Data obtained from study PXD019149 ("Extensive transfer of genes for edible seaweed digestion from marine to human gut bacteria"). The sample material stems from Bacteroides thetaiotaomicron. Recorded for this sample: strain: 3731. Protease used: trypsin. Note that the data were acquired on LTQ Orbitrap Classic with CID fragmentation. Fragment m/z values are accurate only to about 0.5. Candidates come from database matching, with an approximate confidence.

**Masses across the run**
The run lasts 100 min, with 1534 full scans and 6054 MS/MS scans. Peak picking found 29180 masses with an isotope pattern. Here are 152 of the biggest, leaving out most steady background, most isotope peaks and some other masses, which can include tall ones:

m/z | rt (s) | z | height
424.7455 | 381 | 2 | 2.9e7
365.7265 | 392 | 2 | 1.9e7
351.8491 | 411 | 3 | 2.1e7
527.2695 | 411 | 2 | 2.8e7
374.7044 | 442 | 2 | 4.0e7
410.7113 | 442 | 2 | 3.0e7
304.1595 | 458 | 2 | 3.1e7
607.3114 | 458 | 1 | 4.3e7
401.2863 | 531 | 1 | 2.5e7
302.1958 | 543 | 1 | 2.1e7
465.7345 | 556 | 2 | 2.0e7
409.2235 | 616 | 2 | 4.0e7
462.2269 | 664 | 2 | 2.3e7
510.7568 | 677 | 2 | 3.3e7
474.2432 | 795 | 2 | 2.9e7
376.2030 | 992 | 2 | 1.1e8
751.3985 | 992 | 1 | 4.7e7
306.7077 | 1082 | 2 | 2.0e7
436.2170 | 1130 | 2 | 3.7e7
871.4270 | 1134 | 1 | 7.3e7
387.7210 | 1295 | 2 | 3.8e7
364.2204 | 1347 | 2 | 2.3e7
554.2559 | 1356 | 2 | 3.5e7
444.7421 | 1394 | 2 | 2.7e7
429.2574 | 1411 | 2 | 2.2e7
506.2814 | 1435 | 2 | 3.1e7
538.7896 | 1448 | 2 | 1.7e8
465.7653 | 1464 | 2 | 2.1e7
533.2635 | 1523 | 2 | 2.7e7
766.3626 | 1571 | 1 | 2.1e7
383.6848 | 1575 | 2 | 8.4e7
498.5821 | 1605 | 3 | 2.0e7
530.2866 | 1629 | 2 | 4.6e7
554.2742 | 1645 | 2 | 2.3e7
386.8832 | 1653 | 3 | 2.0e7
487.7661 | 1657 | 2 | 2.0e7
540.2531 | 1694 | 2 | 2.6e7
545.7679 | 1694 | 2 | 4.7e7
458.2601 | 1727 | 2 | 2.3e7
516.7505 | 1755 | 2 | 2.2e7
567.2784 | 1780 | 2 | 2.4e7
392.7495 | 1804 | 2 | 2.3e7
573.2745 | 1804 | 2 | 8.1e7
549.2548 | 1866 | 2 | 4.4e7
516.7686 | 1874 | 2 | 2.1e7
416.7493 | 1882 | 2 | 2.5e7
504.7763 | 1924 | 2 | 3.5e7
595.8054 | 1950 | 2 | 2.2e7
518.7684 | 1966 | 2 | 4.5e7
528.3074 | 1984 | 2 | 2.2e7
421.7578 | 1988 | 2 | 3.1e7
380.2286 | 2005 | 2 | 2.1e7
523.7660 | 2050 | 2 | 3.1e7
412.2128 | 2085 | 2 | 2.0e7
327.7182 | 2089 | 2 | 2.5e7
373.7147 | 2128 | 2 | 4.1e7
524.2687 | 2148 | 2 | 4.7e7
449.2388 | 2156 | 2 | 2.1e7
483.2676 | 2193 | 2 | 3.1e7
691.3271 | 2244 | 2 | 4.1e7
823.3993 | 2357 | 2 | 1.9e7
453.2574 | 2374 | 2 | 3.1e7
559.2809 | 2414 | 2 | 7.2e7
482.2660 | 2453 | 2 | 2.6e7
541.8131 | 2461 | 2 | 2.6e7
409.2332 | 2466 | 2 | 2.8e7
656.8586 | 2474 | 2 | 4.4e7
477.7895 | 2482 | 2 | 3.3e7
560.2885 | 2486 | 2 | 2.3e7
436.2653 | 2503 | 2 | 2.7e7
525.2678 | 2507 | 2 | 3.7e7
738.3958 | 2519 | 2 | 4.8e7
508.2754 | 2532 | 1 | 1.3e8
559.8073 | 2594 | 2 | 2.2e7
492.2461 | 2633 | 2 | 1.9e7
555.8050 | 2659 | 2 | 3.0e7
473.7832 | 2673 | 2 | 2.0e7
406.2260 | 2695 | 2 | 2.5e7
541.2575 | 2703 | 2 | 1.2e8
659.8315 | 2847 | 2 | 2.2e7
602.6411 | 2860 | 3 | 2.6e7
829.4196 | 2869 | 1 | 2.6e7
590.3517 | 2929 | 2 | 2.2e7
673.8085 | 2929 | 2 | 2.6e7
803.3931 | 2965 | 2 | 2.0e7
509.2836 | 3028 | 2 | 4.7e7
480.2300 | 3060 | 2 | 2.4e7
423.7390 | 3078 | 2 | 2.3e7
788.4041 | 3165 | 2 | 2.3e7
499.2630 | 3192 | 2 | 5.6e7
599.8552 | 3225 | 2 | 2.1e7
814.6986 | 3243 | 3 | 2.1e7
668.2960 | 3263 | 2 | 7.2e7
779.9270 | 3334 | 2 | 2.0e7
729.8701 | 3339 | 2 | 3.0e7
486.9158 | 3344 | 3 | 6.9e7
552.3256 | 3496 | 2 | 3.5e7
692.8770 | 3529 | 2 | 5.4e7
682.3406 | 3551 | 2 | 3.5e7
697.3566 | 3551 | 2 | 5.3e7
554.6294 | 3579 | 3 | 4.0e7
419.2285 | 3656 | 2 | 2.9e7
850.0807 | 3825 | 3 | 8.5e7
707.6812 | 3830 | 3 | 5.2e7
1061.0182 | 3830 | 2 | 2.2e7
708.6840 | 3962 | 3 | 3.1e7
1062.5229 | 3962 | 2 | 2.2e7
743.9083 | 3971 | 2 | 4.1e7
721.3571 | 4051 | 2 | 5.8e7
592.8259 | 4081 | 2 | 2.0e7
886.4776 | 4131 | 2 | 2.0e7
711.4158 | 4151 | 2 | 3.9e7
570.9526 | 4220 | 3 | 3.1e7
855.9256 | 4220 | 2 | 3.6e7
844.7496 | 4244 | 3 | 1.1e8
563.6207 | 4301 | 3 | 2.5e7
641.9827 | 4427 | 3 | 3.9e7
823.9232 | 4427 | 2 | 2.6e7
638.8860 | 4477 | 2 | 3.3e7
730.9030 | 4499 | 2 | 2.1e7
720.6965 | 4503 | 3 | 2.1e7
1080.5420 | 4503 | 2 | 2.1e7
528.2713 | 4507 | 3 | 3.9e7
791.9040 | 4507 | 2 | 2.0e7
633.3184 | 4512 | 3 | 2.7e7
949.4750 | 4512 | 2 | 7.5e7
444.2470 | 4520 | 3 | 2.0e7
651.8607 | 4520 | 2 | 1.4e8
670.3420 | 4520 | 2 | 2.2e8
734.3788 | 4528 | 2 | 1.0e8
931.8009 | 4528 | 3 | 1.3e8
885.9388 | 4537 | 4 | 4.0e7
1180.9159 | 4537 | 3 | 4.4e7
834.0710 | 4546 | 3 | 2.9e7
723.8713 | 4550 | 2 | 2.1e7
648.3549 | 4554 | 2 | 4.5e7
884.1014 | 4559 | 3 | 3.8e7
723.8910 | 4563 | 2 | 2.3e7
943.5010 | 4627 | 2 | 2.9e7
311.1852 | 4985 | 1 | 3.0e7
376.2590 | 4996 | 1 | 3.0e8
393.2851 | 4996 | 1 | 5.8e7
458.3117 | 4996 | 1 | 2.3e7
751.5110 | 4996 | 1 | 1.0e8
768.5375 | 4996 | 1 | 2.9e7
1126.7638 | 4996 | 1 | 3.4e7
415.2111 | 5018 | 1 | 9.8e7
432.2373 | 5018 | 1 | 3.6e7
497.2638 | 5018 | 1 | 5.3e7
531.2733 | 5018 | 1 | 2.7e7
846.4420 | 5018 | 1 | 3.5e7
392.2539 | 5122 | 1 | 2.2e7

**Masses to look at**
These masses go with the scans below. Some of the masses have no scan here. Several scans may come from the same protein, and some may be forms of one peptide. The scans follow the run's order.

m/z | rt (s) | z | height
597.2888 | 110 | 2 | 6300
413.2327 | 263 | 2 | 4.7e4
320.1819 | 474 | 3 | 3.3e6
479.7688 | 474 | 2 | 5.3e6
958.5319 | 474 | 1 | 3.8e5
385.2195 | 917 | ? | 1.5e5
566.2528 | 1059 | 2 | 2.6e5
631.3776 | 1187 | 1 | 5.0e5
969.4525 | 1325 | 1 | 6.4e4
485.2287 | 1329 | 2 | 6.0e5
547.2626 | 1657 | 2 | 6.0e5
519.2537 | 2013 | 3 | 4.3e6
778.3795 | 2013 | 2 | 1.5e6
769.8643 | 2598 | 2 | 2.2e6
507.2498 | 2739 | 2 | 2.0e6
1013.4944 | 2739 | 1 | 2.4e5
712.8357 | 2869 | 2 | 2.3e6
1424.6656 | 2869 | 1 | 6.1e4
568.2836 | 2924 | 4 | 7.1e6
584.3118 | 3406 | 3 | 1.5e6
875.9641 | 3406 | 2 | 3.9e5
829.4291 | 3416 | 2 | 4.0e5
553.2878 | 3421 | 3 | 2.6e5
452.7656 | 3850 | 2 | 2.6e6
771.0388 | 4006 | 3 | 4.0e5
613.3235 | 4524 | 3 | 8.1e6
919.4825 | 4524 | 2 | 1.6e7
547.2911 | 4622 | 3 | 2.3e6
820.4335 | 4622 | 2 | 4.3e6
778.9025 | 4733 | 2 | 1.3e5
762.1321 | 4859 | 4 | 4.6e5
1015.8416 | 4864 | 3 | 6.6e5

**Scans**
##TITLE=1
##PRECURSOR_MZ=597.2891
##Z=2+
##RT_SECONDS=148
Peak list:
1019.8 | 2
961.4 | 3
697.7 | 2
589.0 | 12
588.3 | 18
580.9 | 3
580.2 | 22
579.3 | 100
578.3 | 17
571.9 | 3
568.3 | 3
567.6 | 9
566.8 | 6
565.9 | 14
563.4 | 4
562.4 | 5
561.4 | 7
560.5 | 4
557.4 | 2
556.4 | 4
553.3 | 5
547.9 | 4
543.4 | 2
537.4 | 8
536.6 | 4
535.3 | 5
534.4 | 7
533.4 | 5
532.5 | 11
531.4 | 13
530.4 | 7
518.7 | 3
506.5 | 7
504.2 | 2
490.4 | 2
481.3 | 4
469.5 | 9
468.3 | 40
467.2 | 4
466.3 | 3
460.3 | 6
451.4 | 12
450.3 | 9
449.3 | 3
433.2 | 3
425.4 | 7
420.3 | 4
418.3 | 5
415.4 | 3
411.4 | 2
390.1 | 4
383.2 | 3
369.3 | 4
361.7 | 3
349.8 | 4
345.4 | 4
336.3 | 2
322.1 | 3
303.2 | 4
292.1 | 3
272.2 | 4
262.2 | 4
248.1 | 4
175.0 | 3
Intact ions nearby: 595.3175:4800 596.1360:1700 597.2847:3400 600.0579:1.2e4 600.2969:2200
Matched peaks: no ion series assigned
Suggested sequence: unknown

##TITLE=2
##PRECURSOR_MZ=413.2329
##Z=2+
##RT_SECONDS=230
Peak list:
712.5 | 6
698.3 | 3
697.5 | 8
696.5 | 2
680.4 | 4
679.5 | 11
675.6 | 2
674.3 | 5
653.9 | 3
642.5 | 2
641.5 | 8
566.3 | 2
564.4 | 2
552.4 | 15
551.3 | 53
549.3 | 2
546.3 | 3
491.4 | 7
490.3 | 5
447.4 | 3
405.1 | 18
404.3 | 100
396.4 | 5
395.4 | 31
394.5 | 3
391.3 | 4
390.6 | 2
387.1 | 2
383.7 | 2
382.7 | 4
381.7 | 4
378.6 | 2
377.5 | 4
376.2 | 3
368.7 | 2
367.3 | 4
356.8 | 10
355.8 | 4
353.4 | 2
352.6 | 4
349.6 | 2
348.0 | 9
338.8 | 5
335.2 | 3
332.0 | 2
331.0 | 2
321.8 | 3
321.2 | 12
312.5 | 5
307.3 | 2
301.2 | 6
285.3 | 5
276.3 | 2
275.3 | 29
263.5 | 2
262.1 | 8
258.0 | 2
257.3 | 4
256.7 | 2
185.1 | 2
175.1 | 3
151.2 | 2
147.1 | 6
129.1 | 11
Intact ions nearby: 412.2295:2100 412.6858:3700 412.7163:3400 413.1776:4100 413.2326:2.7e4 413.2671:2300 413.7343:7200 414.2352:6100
Matched peaks: 147.1: y1 +K | 275.3: y2 +K | 447.4: y4 +GD | 641.5: y6 +GH | 321.2: y6^2 | 712.5: y7 +A | 356.8: y7^2 | 551.3: b6 | 679.5: b7 +K | 129.1: y1-18 | 257.3: y2-18 | 348.0: y7-18^2 | 404.3: p-18^2 | 552.4: b6 M+1 | 642.5: y6 M+1 | 680.4: b7 M+1
Suggested sequence: IAGHGDKK, probability 0.99
Source protein: Large ribosomal subunit protein bL19 (rplS, Q8A4V8)

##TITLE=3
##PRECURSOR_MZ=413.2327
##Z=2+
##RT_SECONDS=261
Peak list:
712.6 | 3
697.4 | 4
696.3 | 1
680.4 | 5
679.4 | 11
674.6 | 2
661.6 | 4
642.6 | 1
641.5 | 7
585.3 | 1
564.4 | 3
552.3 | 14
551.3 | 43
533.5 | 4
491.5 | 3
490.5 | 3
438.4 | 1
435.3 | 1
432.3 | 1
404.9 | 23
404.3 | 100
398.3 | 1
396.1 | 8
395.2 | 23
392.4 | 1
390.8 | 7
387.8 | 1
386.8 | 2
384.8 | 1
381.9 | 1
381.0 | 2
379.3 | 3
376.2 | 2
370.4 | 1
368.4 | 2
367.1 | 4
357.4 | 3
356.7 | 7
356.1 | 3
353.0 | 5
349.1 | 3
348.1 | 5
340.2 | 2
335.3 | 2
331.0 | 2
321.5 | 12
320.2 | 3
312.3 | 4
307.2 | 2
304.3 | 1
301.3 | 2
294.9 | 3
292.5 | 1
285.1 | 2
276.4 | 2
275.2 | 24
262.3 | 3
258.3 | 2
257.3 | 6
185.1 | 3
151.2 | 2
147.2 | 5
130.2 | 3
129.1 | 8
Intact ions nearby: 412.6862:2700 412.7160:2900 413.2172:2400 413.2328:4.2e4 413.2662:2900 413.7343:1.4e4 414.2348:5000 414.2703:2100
Same precursor as scan 2. The peaks in common include scan 2's b6, b7, y1, y2, y6^2 and y7^2.
Matched peaks: 147.2: y1 +K | 275.2: y2 +K | 321.5: y6^2 | 356.7: y7^2 +A | 185.1: b2 +IA | 379.3: b4 +GH | 551.3: b6 +GD | 679.4: b7 +K | 129.1: y1-18 | 257.3: y2-18 | 404.3: p-18^2 | 552.3: b6 M+1 | 680.4: b7 M+1
Suggested sequence: IAGHGDKK, probability 0.95
Source protein: Large ribosomal subunit protein bL19 (rplS, Q8A4V8)

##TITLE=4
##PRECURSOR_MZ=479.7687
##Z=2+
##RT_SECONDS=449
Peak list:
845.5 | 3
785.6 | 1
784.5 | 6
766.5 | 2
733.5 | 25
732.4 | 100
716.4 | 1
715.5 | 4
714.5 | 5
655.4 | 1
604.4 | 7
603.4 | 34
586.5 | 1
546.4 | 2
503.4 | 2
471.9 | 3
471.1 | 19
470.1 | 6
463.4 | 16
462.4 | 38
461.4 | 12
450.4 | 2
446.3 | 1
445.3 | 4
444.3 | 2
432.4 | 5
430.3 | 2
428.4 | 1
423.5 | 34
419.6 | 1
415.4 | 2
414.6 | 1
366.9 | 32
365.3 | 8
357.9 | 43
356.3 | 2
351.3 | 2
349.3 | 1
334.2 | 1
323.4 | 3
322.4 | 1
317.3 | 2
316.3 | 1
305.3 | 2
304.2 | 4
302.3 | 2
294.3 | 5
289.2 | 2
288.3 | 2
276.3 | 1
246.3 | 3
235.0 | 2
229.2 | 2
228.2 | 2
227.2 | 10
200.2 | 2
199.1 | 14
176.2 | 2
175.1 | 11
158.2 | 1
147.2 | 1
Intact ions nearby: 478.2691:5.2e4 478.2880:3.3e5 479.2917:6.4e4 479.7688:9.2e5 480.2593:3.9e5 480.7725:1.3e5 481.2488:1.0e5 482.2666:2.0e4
Matched peaks: 175.1: y1 +R | 304.2: y2 +E | 432.4: y3 +K | 546.4: y4 +N | 603.4: y5 +G | 732.4: y6 +E | 366.9: y6^2 | 845.5: y7 +I | 423.5: y7^2 | 227.2: b2 +II | 356.3: b3 +E | 784.5: b7 | 714.5: y6-18 | 357.9: y6-18^2 | 199.1: a2 | 471.1: p-18^2 | 604.4: y5 M+1 | 733.5: y6 M+1 | 785.6: b7 M+1
Suggested sequence: IIEGNKER, probability 0.99
Source protein: Large ribosomal subunit protein bL19 (rplS, Q8A4V8)

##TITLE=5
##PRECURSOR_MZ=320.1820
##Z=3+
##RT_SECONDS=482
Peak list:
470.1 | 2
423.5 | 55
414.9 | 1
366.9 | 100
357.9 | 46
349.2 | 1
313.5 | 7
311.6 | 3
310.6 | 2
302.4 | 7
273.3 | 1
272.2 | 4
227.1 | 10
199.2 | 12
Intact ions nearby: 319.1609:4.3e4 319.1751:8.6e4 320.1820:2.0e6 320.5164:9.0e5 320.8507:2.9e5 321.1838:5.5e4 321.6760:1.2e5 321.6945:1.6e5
The same neutral mass as scan 4, in a different charge state. Recurring here: scan 4's b2, y6^2 and y7^2.
Matched peaks: 302.4: y5^2 | 366.9: y6^2 +E | 423.5: y7^2 +I | 227.1: b2 +II | 357.9: y6-18^2 | 199.2: a2
Suggested sequence: IIEGNKER, probability 0.99
Source protein: Large ribosomal subunit protein bL19 (rplS, Q8A4V8)

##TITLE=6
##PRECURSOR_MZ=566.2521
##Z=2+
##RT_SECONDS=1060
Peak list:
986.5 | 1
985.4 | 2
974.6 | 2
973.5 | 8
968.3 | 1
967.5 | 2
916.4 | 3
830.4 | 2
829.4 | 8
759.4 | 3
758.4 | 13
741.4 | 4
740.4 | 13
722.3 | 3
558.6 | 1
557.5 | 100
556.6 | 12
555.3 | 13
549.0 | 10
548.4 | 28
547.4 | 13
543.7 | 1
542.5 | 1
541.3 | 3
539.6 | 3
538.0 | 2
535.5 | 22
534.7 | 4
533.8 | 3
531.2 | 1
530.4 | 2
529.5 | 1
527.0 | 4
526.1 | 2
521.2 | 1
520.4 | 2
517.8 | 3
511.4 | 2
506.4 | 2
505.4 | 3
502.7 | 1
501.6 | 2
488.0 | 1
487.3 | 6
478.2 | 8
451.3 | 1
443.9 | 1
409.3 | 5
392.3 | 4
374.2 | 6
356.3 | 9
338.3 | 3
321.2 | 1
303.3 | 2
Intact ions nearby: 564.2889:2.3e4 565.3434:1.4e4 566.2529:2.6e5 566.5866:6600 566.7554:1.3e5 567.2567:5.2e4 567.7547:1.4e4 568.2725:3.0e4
Matched peaks: no ion series assigned
Suggested sequence: no reliable match

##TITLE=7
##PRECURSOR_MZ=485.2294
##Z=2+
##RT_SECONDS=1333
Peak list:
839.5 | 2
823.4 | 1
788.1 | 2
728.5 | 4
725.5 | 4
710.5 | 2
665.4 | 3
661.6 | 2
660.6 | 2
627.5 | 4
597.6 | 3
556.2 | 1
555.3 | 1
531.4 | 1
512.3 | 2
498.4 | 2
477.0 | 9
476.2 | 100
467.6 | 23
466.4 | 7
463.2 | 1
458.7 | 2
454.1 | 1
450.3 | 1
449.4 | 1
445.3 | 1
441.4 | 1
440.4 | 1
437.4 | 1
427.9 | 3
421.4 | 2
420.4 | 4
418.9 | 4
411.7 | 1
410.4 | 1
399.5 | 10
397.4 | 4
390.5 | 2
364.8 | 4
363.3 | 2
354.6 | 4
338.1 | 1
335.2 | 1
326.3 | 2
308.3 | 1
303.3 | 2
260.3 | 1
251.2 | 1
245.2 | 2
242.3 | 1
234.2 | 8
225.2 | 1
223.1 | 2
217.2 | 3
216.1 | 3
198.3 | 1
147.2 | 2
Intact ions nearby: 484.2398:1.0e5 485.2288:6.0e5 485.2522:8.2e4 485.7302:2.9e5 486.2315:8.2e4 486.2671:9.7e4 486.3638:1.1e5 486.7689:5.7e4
Matched peaks: 397.4: y3 +SYK | 512.3: y4 +D | 627.5: y5 +D | 728.5: y6 +T | 364.8: y6^2 | 660.6: b6 | 476.2: p-18^2
Suggested sequence: QLTDDSYK, probability 0.99
Source protein: DUF4488 domain-containing protein (K0H07_06110, A0AAW4Z4P7)

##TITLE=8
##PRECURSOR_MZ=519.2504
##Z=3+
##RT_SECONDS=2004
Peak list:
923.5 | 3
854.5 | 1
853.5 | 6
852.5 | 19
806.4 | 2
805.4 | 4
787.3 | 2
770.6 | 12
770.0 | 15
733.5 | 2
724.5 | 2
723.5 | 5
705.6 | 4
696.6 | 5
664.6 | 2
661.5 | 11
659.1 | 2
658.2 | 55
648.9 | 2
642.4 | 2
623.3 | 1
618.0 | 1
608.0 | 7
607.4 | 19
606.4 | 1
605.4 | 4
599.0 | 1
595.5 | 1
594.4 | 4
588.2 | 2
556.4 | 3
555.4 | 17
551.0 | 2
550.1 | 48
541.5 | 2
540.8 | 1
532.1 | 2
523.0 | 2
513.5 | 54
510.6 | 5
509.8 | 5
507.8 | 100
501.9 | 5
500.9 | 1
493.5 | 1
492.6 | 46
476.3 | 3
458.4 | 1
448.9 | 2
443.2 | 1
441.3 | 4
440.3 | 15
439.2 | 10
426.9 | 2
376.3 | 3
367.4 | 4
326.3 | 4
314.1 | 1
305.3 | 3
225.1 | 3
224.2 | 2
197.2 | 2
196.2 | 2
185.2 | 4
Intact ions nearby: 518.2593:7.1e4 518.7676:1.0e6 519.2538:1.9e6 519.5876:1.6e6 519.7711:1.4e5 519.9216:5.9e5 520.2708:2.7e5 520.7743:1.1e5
Matched peaks: 605.4: y5 | 733.5: y6 +K | 367.4: y6^2 | 448.9: y7^2 +Y | 492.6: y8^2 +S | 550.1: y9^2 +D | 607.4: y10^2 +D | 658.2: y11^2 +T | 439.2: y11^3 | 225.1: b2-17 | 555.4: b5-18 | 440.3: b4-18 or y7-17^2 | 513.5: p-18^3 | 556.4: b5-18 M+1 | 606.4: y5 M+1
Suggested sequence: QLTDDSYKESIEK, probability 0.90
Source protein: DUF4488 domain-containing protein (K0H07_06110, A0AAW4Z4P7)

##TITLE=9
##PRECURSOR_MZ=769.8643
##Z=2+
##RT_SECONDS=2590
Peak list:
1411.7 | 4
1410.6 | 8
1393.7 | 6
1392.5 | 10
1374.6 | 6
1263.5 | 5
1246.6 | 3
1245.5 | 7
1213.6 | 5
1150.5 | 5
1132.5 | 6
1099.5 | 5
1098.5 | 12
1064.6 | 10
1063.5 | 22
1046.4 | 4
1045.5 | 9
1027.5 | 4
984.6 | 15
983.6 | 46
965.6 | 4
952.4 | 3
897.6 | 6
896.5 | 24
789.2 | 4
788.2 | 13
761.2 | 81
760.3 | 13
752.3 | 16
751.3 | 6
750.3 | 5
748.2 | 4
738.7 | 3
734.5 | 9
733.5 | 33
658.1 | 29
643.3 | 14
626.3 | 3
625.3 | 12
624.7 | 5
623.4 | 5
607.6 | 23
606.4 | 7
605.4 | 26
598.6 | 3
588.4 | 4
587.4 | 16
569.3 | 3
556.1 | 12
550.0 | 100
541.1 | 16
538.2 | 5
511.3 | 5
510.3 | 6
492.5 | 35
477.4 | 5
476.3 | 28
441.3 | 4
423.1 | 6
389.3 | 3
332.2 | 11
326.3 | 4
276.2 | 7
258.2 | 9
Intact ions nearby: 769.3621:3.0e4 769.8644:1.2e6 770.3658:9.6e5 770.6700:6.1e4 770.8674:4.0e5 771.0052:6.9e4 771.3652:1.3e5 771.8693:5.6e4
Against scan 8, the neutral mass is about 17.02 Da lighter. Recurring here: scan 8's y5, y6, y8^2, y9^2, y10^2 and y11^2.
Matched peaks: 276.2: y2 +EK | 389.3: y3 +I | 476.3: y4 +S | 605.4: y5 +E | 733.5: y6 +K | 896.5: y7 +Y | 983.6: y8 +S | 492.5: y8^2 | 1098.5: y9 +D | 550.0: y9^2 | 1213.6: y10 +D | 607.6: y10^2 | 658.1: y11^2 +T | 326.3: b3 +[Gln->pyro-Glu]-QLT | 441.3: b4 +D | 556.1: b5 +D | 643.3: b6 +S | 1063.5: b9 +YKE | 1150.5: b10 +S | 1263.5: b11 +I | 258.2: y2-18 | 587.4: y5-18 | 965.6: y8-18 | 1410.6: y12-17 | 423.1: b4-18 | 538.2: b5-18 | 625.3: b6-18 | 1045.5: b9-18 | 1132.5: b10-18 | 1245.5: b11-18 | 1374.6: b12-18 | 761.2: p-18^2 | 477.4: y4 M+1 | 606.4: y5 M+1 | 734.5: y6 M+1 | 897.6: y7 M+1 | 984.6: y8 M+1 | 1064.6: b9 M+1 | 1099.5: y9 M+1 | 1411.7: y12-17 M+1
Suggested sequence: [Gln->pyro-Glu]-QLTDDSYKESIEK, probability 0.99
Source protein: DUF4488 domain-containing protein (K0H07_06110, A0AAW4Z4P7)

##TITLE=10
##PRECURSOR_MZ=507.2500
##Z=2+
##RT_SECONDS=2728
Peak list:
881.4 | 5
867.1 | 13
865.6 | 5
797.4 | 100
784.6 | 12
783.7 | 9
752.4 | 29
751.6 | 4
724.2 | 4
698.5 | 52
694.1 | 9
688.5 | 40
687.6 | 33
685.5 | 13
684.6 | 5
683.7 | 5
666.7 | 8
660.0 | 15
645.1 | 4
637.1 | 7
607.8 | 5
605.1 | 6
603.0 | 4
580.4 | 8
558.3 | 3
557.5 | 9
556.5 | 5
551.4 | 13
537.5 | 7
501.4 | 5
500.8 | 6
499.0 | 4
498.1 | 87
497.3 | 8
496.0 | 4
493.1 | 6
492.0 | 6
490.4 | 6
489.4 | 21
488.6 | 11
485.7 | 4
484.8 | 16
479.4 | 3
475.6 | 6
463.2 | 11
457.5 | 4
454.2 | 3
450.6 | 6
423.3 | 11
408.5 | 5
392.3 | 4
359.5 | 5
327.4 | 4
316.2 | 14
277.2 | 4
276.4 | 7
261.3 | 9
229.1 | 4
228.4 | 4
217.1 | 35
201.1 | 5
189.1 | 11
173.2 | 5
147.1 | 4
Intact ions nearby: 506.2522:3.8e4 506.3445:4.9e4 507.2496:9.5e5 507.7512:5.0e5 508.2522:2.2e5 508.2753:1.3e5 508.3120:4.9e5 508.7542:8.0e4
Matched peaks: 147.1: y1 +K | 423.3: y3 +FE | 551.4: y4 +Q | 698.5: y5 +F | 797.4: y6 +V | 217.1: b2 +SE | 316.2: b3 +V | 463.2: b4 +F | 189.1: a2 | 498.1: p-18^2
Suggested sequence: SEVFQFEK, probability 0.99
Source protein: Cupin domain-containing protein (K0H07_22535, A0AAW4ZEQ5)

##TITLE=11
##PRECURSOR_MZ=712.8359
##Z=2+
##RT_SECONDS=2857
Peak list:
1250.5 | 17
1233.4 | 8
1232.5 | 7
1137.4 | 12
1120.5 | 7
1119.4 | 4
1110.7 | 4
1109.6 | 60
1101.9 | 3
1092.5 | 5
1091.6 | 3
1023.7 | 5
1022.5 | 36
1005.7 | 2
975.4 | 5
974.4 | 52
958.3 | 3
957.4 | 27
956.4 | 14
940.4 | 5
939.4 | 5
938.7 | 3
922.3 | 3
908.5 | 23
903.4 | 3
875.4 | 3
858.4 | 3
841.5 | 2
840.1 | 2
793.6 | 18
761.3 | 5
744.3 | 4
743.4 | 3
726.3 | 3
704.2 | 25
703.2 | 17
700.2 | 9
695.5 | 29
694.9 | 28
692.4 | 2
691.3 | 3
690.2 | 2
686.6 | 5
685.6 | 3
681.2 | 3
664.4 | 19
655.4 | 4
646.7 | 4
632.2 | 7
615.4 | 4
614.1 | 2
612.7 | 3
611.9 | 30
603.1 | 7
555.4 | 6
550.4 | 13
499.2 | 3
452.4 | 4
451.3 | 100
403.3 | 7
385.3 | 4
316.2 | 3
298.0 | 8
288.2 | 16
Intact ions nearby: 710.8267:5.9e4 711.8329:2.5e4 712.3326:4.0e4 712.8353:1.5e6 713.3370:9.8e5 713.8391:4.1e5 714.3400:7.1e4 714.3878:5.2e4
Matched peaks: 451.3: y3 +YLR | 550.4: y4 +V | 664.4: y5 +N | 793.6: y6 +E | 908.5: y7 +D | 1022.5: y8 +N | 1109.6: y9 +S | 555.4: y9^2 | 611.9: y10^2 +L | 655.4: y11^2 +S | 316.2: b3 +DSL | 403.3: b4 +S | 632.2: b6 +ND | 761.3: b7 +E | 875.4: b8 +N | 974.4: b9 +V | 1137.4: b10 +Y | 1250.5: b11 +L | 1091.6: y9-18 | 1092.5: y9-17 | 385.3: b4-18 | 499.2: b5-18 | 615.4: b6-17 | 743.4: b7-18 | 744.3: b7-17 | 858.4: b8-17 | 956.4: b9-18 | 957.4: b9-17 | 1119.4: b10-18 | 1120.5: b10-17 | 288.2: y2 or a3 | 704.2: p-18^2 | 452.4: y3 M+1 | 958.3: b9-17 M+1 | 975.4: b9 M+1 | 1023.7: y8 M+1 | 1110.7: y9 M+1
Suggested sequence: DSLSNDENVYLR, probability 0.99
Source protein: Integration host factor subunit beta (hup1, A0A0P0F3K5)

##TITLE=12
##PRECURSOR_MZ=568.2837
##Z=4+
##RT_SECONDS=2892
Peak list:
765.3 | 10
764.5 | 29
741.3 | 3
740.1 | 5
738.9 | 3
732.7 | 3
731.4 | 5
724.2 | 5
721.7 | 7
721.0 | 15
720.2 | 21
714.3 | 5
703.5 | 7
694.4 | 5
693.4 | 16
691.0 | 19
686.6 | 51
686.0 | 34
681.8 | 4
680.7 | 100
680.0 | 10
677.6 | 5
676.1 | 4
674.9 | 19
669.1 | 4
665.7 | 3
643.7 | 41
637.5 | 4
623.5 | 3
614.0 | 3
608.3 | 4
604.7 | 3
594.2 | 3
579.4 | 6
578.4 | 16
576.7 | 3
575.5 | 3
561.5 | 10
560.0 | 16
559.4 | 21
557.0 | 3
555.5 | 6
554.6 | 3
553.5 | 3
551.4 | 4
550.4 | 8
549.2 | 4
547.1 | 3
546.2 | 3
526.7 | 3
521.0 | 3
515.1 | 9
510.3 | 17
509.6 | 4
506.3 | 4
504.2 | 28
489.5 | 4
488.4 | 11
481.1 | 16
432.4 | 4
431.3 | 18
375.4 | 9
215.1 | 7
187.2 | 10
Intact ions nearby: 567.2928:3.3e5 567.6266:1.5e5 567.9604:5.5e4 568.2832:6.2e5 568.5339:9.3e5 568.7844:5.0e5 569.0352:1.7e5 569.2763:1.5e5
Matched peaks: 375.4: y3 +DLK | 560.0: y9^2 | 643.7: y16^3 | 550.4: b5
Suggested sequence: NARHAAFN[Deamidated]RLAMYNYTDLK, probability 0.40 or N[Deamidated]ARHAAFNRLAMYNYTDLK, probability 0.35 or NARHAAFNRLAMYN[Deamidated]YTDLK, probability 0.05
These differ only in where the modification sits.
Source protein: Tetratricopeptide repeat protein (PO127_14915, A0AAP3WG51)

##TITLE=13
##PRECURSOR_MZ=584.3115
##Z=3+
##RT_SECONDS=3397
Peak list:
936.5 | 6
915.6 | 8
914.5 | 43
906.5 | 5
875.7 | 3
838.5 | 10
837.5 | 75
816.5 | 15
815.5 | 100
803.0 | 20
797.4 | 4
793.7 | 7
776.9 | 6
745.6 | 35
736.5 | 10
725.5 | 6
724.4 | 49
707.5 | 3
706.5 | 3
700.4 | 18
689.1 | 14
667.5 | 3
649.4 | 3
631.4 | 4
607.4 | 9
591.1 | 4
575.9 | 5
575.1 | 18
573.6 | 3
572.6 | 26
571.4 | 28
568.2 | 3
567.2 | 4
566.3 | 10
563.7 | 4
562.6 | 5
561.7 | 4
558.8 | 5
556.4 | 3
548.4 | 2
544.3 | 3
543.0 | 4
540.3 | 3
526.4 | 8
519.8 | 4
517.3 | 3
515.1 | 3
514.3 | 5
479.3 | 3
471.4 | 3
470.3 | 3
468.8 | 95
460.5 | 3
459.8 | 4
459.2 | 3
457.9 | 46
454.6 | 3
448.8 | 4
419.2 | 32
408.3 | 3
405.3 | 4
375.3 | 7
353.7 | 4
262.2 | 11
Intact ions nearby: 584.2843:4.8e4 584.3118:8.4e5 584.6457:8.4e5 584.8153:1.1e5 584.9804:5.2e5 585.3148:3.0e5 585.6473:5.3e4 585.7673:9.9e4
Matched peaks: 262.2: y2 +DK | 375.3: y3 +L | 571.4: y5 +PV | 700.4: y6 +E | 815.5: y7 +D | 914.5: y8 +V | 457.9: y8^2 | 514.3: y9^2 +I | 543.0: y10^2 +G | 479.3: b4 | 566.3: b5 +S | 667.5: b6 +T | 724.4: b7 +G | 837.5: b8 +I | 419.2: b8^2 | 936.5: b9 +V | 468.8: b9^2 | 526.4: b10^2 +D | 689.1: b13^2 +EPV | 745.6: b14^2 +L | 803.0: b15^2 +D | 797.4: y7-18 | 649.4: b6-18 | 736.5: b14-18^2 | 567.2: b5 M+1 | 725.5: b7 M+1 | 816.5: y7 M+1 | 838.5: b8 M+1 | 915.6: y8 M+1
Suggested sequence: HLIDSTGIVDEPVLDK, probability 0.99
Source protein: Uncharacterized protein (BatF92_15120, A0A0P0FN95)

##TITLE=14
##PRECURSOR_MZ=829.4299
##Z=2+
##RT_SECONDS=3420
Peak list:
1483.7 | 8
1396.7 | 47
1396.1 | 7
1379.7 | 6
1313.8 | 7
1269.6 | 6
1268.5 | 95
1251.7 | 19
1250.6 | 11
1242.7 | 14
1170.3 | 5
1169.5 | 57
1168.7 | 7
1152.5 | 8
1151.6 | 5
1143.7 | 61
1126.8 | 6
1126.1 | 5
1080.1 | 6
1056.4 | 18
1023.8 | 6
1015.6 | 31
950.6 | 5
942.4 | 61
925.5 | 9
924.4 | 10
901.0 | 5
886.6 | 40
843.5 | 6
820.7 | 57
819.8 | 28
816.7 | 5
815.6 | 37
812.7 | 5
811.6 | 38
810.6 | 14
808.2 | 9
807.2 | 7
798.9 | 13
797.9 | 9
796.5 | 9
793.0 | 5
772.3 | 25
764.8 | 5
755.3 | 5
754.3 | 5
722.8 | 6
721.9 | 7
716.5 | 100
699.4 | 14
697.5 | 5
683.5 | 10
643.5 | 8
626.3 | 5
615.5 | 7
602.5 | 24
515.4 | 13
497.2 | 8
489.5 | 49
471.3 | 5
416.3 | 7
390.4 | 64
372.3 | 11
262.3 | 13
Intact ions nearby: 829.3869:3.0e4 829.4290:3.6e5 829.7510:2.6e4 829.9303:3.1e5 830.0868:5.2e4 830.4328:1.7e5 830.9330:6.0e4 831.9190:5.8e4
Matched peaks: 262.3: y2 +SR | 390.4: y3 +Q | 489.5: y4 +V | 602.5: y5 +L | 716.5: y6 +N | 815.6: y7 +V | 886.6: y8 +A | 1015.6: y9 +E | 1143.7: y10 +Q | 1242.7: y11 +V | 1313.8: y12 +A | 721.9: y13^2 +E | 416.3: b4 | 515.4: b5 +V | 643.5: b6 +Q | 772.3: b7 +E | 843.5: b8 +A | 942.4: b9 +V | 1056.4: b10 +N | 1169.5: b11 +L | 1268.5: b12 +V | 1396.7: b13 +Q | 1483.7: b14 +S | 372.3: y3-18 | 471.3: y4-18 | 699.4: y6-17 | 497.2: b5-18 | 626.3: b6-17 | 754.3: b7-18 | 924.4: b9-18 | 1151.6: b11-18 | 1152.5: b11-17 | 1250.6: b12-18 | 1251.7: b12-17 | 1379.7: b13-17 | 615.5: a6 | 820.7: p-18^2 | 816.7: y7 M+1 | 1269.6: b12 M+1
Suggested sequence: SQEAVQEAVNLVQSR, probability 0.99
Source protein: Chaperone protein ClpB (clpB, Q89YY3)

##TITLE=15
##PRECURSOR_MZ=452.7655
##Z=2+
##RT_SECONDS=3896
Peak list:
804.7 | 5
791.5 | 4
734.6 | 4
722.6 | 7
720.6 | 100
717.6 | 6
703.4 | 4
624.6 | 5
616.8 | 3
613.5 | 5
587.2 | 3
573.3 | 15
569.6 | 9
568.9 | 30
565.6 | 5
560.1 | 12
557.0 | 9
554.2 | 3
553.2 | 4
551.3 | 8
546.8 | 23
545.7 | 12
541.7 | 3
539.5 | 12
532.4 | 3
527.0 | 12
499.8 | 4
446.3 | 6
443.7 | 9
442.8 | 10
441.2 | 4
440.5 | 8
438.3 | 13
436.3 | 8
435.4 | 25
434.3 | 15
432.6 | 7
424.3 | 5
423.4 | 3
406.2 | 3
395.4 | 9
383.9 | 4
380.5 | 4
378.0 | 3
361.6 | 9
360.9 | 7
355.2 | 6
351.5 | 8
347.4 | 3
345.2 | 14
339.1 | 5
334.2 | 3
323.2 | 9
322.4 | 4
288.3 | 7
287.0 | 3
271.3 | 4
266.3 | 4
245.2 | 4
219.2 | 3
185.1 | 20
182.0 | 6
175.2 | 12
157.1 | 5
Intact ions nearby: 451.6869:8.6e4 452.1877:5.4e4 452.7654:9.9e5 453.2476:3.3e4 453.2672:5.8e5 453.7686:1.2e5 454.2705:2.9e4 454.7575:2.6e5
Matched peaks: no ion series assigned
Suggested sequence: not identified

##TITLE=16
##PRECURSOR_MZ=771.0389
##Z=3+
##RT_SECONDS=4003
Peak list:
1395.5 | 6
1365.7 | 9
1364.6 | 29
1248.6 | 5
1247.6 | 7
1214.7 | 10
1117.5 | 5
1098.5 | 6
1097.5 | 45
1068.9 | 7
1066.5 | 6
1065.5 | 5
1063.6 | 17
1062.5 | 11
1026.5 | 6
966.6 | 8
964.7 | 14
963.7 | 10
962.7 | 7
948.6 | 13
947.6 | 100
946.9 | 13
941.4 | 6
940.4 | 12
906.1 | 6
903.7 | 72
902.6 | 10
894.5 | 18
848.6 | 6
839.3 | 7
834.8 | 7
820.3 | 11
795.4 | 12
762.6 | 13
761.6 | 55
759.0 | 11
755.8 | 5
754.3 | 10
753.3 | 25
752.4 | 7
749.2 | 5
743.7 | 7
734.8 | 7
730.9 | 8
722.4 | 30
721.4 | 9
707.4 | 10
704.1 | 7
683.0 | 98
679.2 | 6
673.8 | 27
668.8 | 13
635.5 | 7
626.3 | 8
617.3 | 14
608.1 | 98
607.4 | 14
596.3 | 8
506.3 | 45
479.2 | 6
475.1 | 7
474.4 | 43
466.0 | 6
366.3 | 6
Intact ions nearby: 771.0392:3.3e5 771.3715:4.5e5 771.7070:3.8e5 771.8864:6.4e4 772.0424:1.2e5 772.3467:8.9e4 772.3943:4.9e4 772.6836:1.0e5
Matched peaks: 506.3: y4 | 635.5: y5 +E | 722.4: y6 +S | 947.6: y8 +PQ | 474.4: y8^2 | 1117.5: y10 +GL | 1214.7: y11 +P | 608.1: y11^2 | 730.9: y13^2 +DM | 966.6: b9 | 1097.5: b10 +M | 626.3: b12^2 +PG | 1364.6: b13 +L | 683.0: b13^2 | 795.4: b15^2 +PQ | 903.7: b17^2 +SE | 894.5: b17-18^2 | 617.3: b12-18^2 or y5-18 | 673.8: y12^2 or b13-18^2 | 948.6: y8 M+1 | 1098.5: b10 M+1 | 1365.7: b13 M+1
Suggested sequence: ALHDVLDSDMPGLPQSEPSFR, probability 0.99
Source protein: DUF4837 family protein (DW011_07150, A0A415M3F9)

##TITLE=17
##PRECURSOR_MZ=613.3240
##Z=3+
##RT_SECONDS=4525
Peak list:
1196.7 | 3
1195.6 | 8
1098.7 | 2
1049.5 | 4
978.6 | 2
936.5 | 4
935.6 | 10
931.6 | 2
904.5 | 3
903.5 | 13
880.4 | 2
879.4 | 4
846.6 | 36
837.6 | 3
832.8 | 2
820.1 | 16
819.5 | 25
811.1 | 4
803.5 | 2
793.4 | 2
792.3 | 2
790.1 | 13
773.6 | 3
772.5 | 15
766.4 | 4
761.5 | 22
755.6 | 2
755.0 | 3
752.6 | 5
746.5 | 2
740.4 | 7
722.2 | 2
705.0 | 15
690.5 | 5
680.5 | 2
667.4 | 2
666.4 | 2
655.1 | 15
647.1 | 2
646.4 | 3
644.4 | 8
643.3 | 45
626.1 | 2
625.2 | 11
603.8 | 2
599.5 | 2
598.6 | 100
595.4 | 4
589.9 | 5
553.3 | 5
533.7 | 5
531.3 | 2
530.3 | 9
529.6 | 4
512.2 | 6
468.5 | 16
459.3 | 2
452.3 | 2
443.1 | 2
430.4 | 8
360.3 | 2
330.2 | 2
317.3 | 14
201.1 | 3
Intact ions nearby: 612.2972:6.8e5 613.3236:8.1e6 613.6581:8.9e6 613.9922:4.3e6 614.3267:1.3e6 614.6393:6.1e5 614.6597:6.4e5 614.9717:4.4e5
Matched peaks: 317.3: y3 +GLK | 430.4: y4 +L | 772.5: y7 +ENV | 935.6: y8 +Y | 468.5: y8^2 | 1098.7: y9 +Y | 655.1: y11^2 +LP | 690.5: y12^2 +A | 755.0: y13^2 +E | 819.5: y14^2 +E | 201.1: b2 +SI | 330.2: b3 +E | 459.3: b4 +E | 530.3: b5 +A | 643.3: b6 +L | 740.4: b7 +P | 903.5: b8 +Y | 705.0: b12^2 | 761.5: b13^2 +L | 790.1: b14^2 +G | 846.6: b15^2 +L | 512.2: b5-18 | 752.6: b13-18^2 | 837.6: b15-18^2 | 598.6: y10^2 or b10^2 | 1195.6: b10 or y10 | 531.3: b5 M+1 | 644.4: b6 M+1 | 773.6: y7 M+1 | 904.5: b8 M+1 | 936.5: y8 M+1
Suggested sequence: SIEEALPYYENVLGLK, probability 0.98
Source protein: Lactoylglutathione lyase and-like protein (mce, A0A0P0ES94)

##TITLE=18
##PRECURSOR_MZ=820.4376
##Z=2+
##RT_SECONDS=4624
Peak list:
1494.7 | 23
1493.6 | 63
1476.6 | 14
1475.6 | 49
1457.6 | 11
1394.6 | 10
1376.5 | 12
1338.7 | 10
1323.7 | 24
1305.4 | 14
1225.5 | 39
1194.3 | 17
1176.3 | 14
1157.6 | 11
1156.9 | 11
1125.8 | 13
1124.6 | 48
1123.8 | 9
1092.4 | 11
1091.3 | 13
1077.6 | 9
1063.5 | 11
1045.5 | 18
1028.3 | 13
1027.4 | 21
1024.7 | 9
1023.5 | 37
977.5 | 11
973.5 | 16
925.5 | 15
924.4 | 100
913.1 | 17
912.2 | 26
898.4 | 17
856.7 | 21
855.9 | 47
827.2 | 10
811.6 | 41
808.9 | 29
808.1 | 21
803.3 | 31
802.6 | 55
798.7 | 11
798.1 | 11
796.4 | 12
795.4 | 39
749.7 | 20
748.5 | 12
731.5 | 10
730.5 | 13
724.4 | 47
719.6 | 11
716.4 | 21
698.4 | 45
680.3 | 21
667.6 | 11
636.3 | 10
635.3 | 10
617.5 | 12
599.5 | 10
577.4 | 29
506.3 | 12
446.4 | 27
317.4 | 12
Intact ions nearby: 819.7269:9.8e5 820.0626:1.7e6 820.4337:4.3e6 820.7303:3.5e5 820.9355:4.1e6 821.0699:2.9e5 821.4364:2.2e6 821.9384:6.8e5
Matched peaks: 317.4: y3 +AVK | 446.4: y4 +E | 577.4: y5 +M | 724.4: y6 +F | 795.4: y7 +A | 924.4: y8 +E | 1023.5: y9 +V | 1124.6: y10 +T | 1225.5: y11 +T | 1338.7: y12 +L | 719.6: y13^2 +V | 617.5: b6 | 716.4: b7 +V | 1063.5: b10 +EAF | 1323.7: b12 +ME | 1394.6: b13 +A | 1493.6: b14 +V | 599.5: b6-18 | 698.4: b7-18 | 898.4: b9-18 | 1045.5: b10-18 | 811.6: p-18^2 | 796.4: y7 M+1 | 925.5: y8 M+1 | 1024.7: y9 M+1 | 1125.8: y10 M+1 | 1494.7: b14 M+1
Suggested sequence: TTVLTTVEAFMEAVK, probability 0.99
Source protein: Integration host factor subunit beta (hup1, A0A0P0F3K5)

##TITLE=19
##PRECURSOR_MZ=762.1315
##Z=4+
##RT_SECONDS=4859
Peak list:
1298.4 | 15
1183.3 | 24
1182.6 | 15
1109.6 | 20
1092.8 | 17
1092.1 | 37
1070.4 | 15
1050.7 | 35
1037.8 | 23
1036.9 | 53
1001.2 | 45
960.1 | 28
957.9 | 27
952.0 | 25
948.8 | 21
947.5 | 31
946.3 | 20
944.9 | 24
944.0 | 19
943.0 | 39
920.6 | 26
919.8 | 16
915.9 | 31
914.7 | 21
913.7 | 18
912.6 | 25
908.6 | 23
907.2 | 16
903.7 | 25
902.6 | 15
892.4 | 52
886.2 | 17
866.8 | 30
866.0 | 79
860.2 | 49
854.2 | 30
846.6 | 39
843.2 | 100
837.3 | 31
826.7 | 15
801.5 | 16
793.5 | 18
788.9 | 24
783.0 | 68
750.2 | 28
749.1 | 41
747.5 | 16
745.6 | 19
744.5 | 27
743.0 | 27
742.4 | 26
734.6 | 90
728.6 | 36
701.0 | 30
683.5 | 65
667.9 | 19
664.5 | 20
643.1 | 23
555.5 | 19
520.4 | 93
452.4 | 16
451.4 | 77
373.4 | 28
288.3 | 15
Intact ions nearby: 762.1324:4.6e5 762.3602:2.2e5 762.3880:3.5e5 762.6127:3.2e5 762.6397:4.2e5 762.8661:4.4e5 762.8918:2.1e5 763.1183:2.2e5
Against scan 11, the neutral mass is about 1620.84 Da heavier. Recurring here: that scan's y3, y5, y6, y7, y9 and y9^2.
Matched peaks: 288.3: y2 +LR | 451.4: y3 +Y | 664.5: y5 +NV | 793.5: y6 +E | 908.6: y7 +D | 1109.6: y9 +SN | 555.5: y9^2 | 826.7: y14^2 | 734.6: y19^3 | 948.8: y25^3 | 747.5: b14^2 | 912.6: b17^2 +KDS | 1298.4: b24^2 | 860.2: b16-18^2 | 960.1: b18-18^2 | 1182.6: b22-18^2 | 452.4: y3 M+1
Suggested sequence: TTVLTTVEAFMEAVKDSLSNDENVYLR, probability 0.90
Source protein: Integration host factor subunit beta (hup1, A0A0P0F3K5)

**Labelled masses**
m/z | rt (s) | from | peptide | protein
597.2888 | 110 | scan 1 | unassigned | -
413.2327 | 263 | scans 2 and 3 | IAGHGDKK | rplS
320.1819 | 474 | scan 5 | IIEGNKER | rplS
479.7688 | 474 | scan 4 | IIEGNKER | rplS
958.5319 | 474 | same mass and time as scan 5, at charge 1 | IIEGNKER | rplS
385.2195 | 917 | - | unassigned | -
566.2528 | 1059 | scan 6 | unassigned | -
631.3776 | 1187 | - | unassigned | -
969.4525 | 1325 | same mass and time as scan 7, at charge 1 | QLTDDSYK | DUF4488 domain-containing protein (A0AAW4Z4P7)
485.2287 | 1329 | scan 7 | QLTDDSYK | DUF4488 domain-containing protein (A0AAW4Z4P7)
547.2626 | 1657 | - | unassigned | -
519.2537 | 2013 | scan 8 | QLTDDSYKESIEK | DUF4488 domain-containing protein (A0AAW4Z4P7)
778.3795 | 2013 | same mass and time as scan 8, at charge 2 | QLTDDSYKESIEK | DUF4488 domain-containing protein (A0AAW4Z4P7)
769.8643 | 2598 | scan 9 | [Gln->pyro-Glu]-QLTDDSYKESIEK | DUF4488 domain-containing protein (A0AAW4Z4P7)
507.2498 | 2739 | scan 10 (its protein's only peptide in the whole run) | SEVFQFEK | Cupin domain-containing protein (A0AAW4ZEQ5) (rests on one peptide)
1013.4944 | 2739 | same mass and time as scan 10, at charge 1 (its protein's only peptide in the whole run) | SEVFQFEK | Cupin domain-containing protein (A0AAW4ZEQ5) (rests on one peptide)
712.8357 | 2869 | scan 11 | DSLSNDENVYLR | hup1
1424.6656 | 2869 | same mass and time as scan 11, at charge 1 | DSLSNDENVYLR | hup1
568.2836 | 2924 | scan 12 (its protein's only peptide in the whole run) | NARHAAFN[Deamidated]RLAMYNYTDLK (site uncertain) | Tetratricopeptide repeat protein (A0AAP3WG51) (rests on one peptide)
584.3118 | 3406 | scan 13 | HLIDSTGIVDEPVLDK | Uncharacterized protein (A0A0P0FN95)
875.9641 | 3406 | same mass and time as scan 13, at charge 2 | HLIDSTGIVDEPVLDK | Uncharacterized protein (A0A0P0FN95)
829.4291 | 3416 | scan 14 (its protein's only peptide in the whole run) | SQEAVQEAVNLVQSR | clpB (rests on one peptide)
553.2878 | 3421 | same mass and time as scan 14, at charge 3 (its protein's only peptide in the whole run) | SQEAVQEAVNLVQSR | clpB (rests on one peptide)
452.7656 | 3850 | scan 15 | unassigned | -
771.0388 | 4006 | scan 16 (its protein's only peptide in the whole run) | ALHDVLDSDMPGLPQSEPSFR | DUF4837 family protein (A0A415M3F9) (rests on one peptide)
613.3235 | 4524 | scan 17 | SIEEALPYYENVLGLK | mce
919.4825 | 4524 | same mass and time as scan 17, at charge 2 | SIEEALPYYENVLGLK | mce
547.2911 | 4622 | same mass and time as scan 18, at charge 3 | TTVLTTVEAFMEAVK | hup1
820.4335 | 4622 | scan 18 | TTVLTTVEAFMEAVK | hup1
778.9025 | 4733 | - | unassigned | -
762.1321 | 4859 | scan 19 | TTVLTTVEAFMEAVKDSLSNDENVYLR | hup1
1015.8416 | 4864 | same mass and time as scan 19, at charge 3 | TTVLTTVEAFMEAVKDSLSNDENVYLR | hup1

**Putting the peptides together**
- Scans 2, 3, 4 and 5: 2 peptides of Large ribosomal subunit protein bL19 (rplS, Q8A4V8). These scans cover residues 32-39 and 50-57 of its 117 residues.
- Scans 7, 8 and 9: 2 peptides of DUF4488 domain-containing protein (K0H07_06110, A0AAW4Z4P7). These scans cover residues 89-101 of its 163 residues.
- Scans 11, 18 and 19: 3 peptides of Integration host factor subunit beta (hup1, A0A0P0F3K5). These scans cover residues 19-45 of its 91 residues.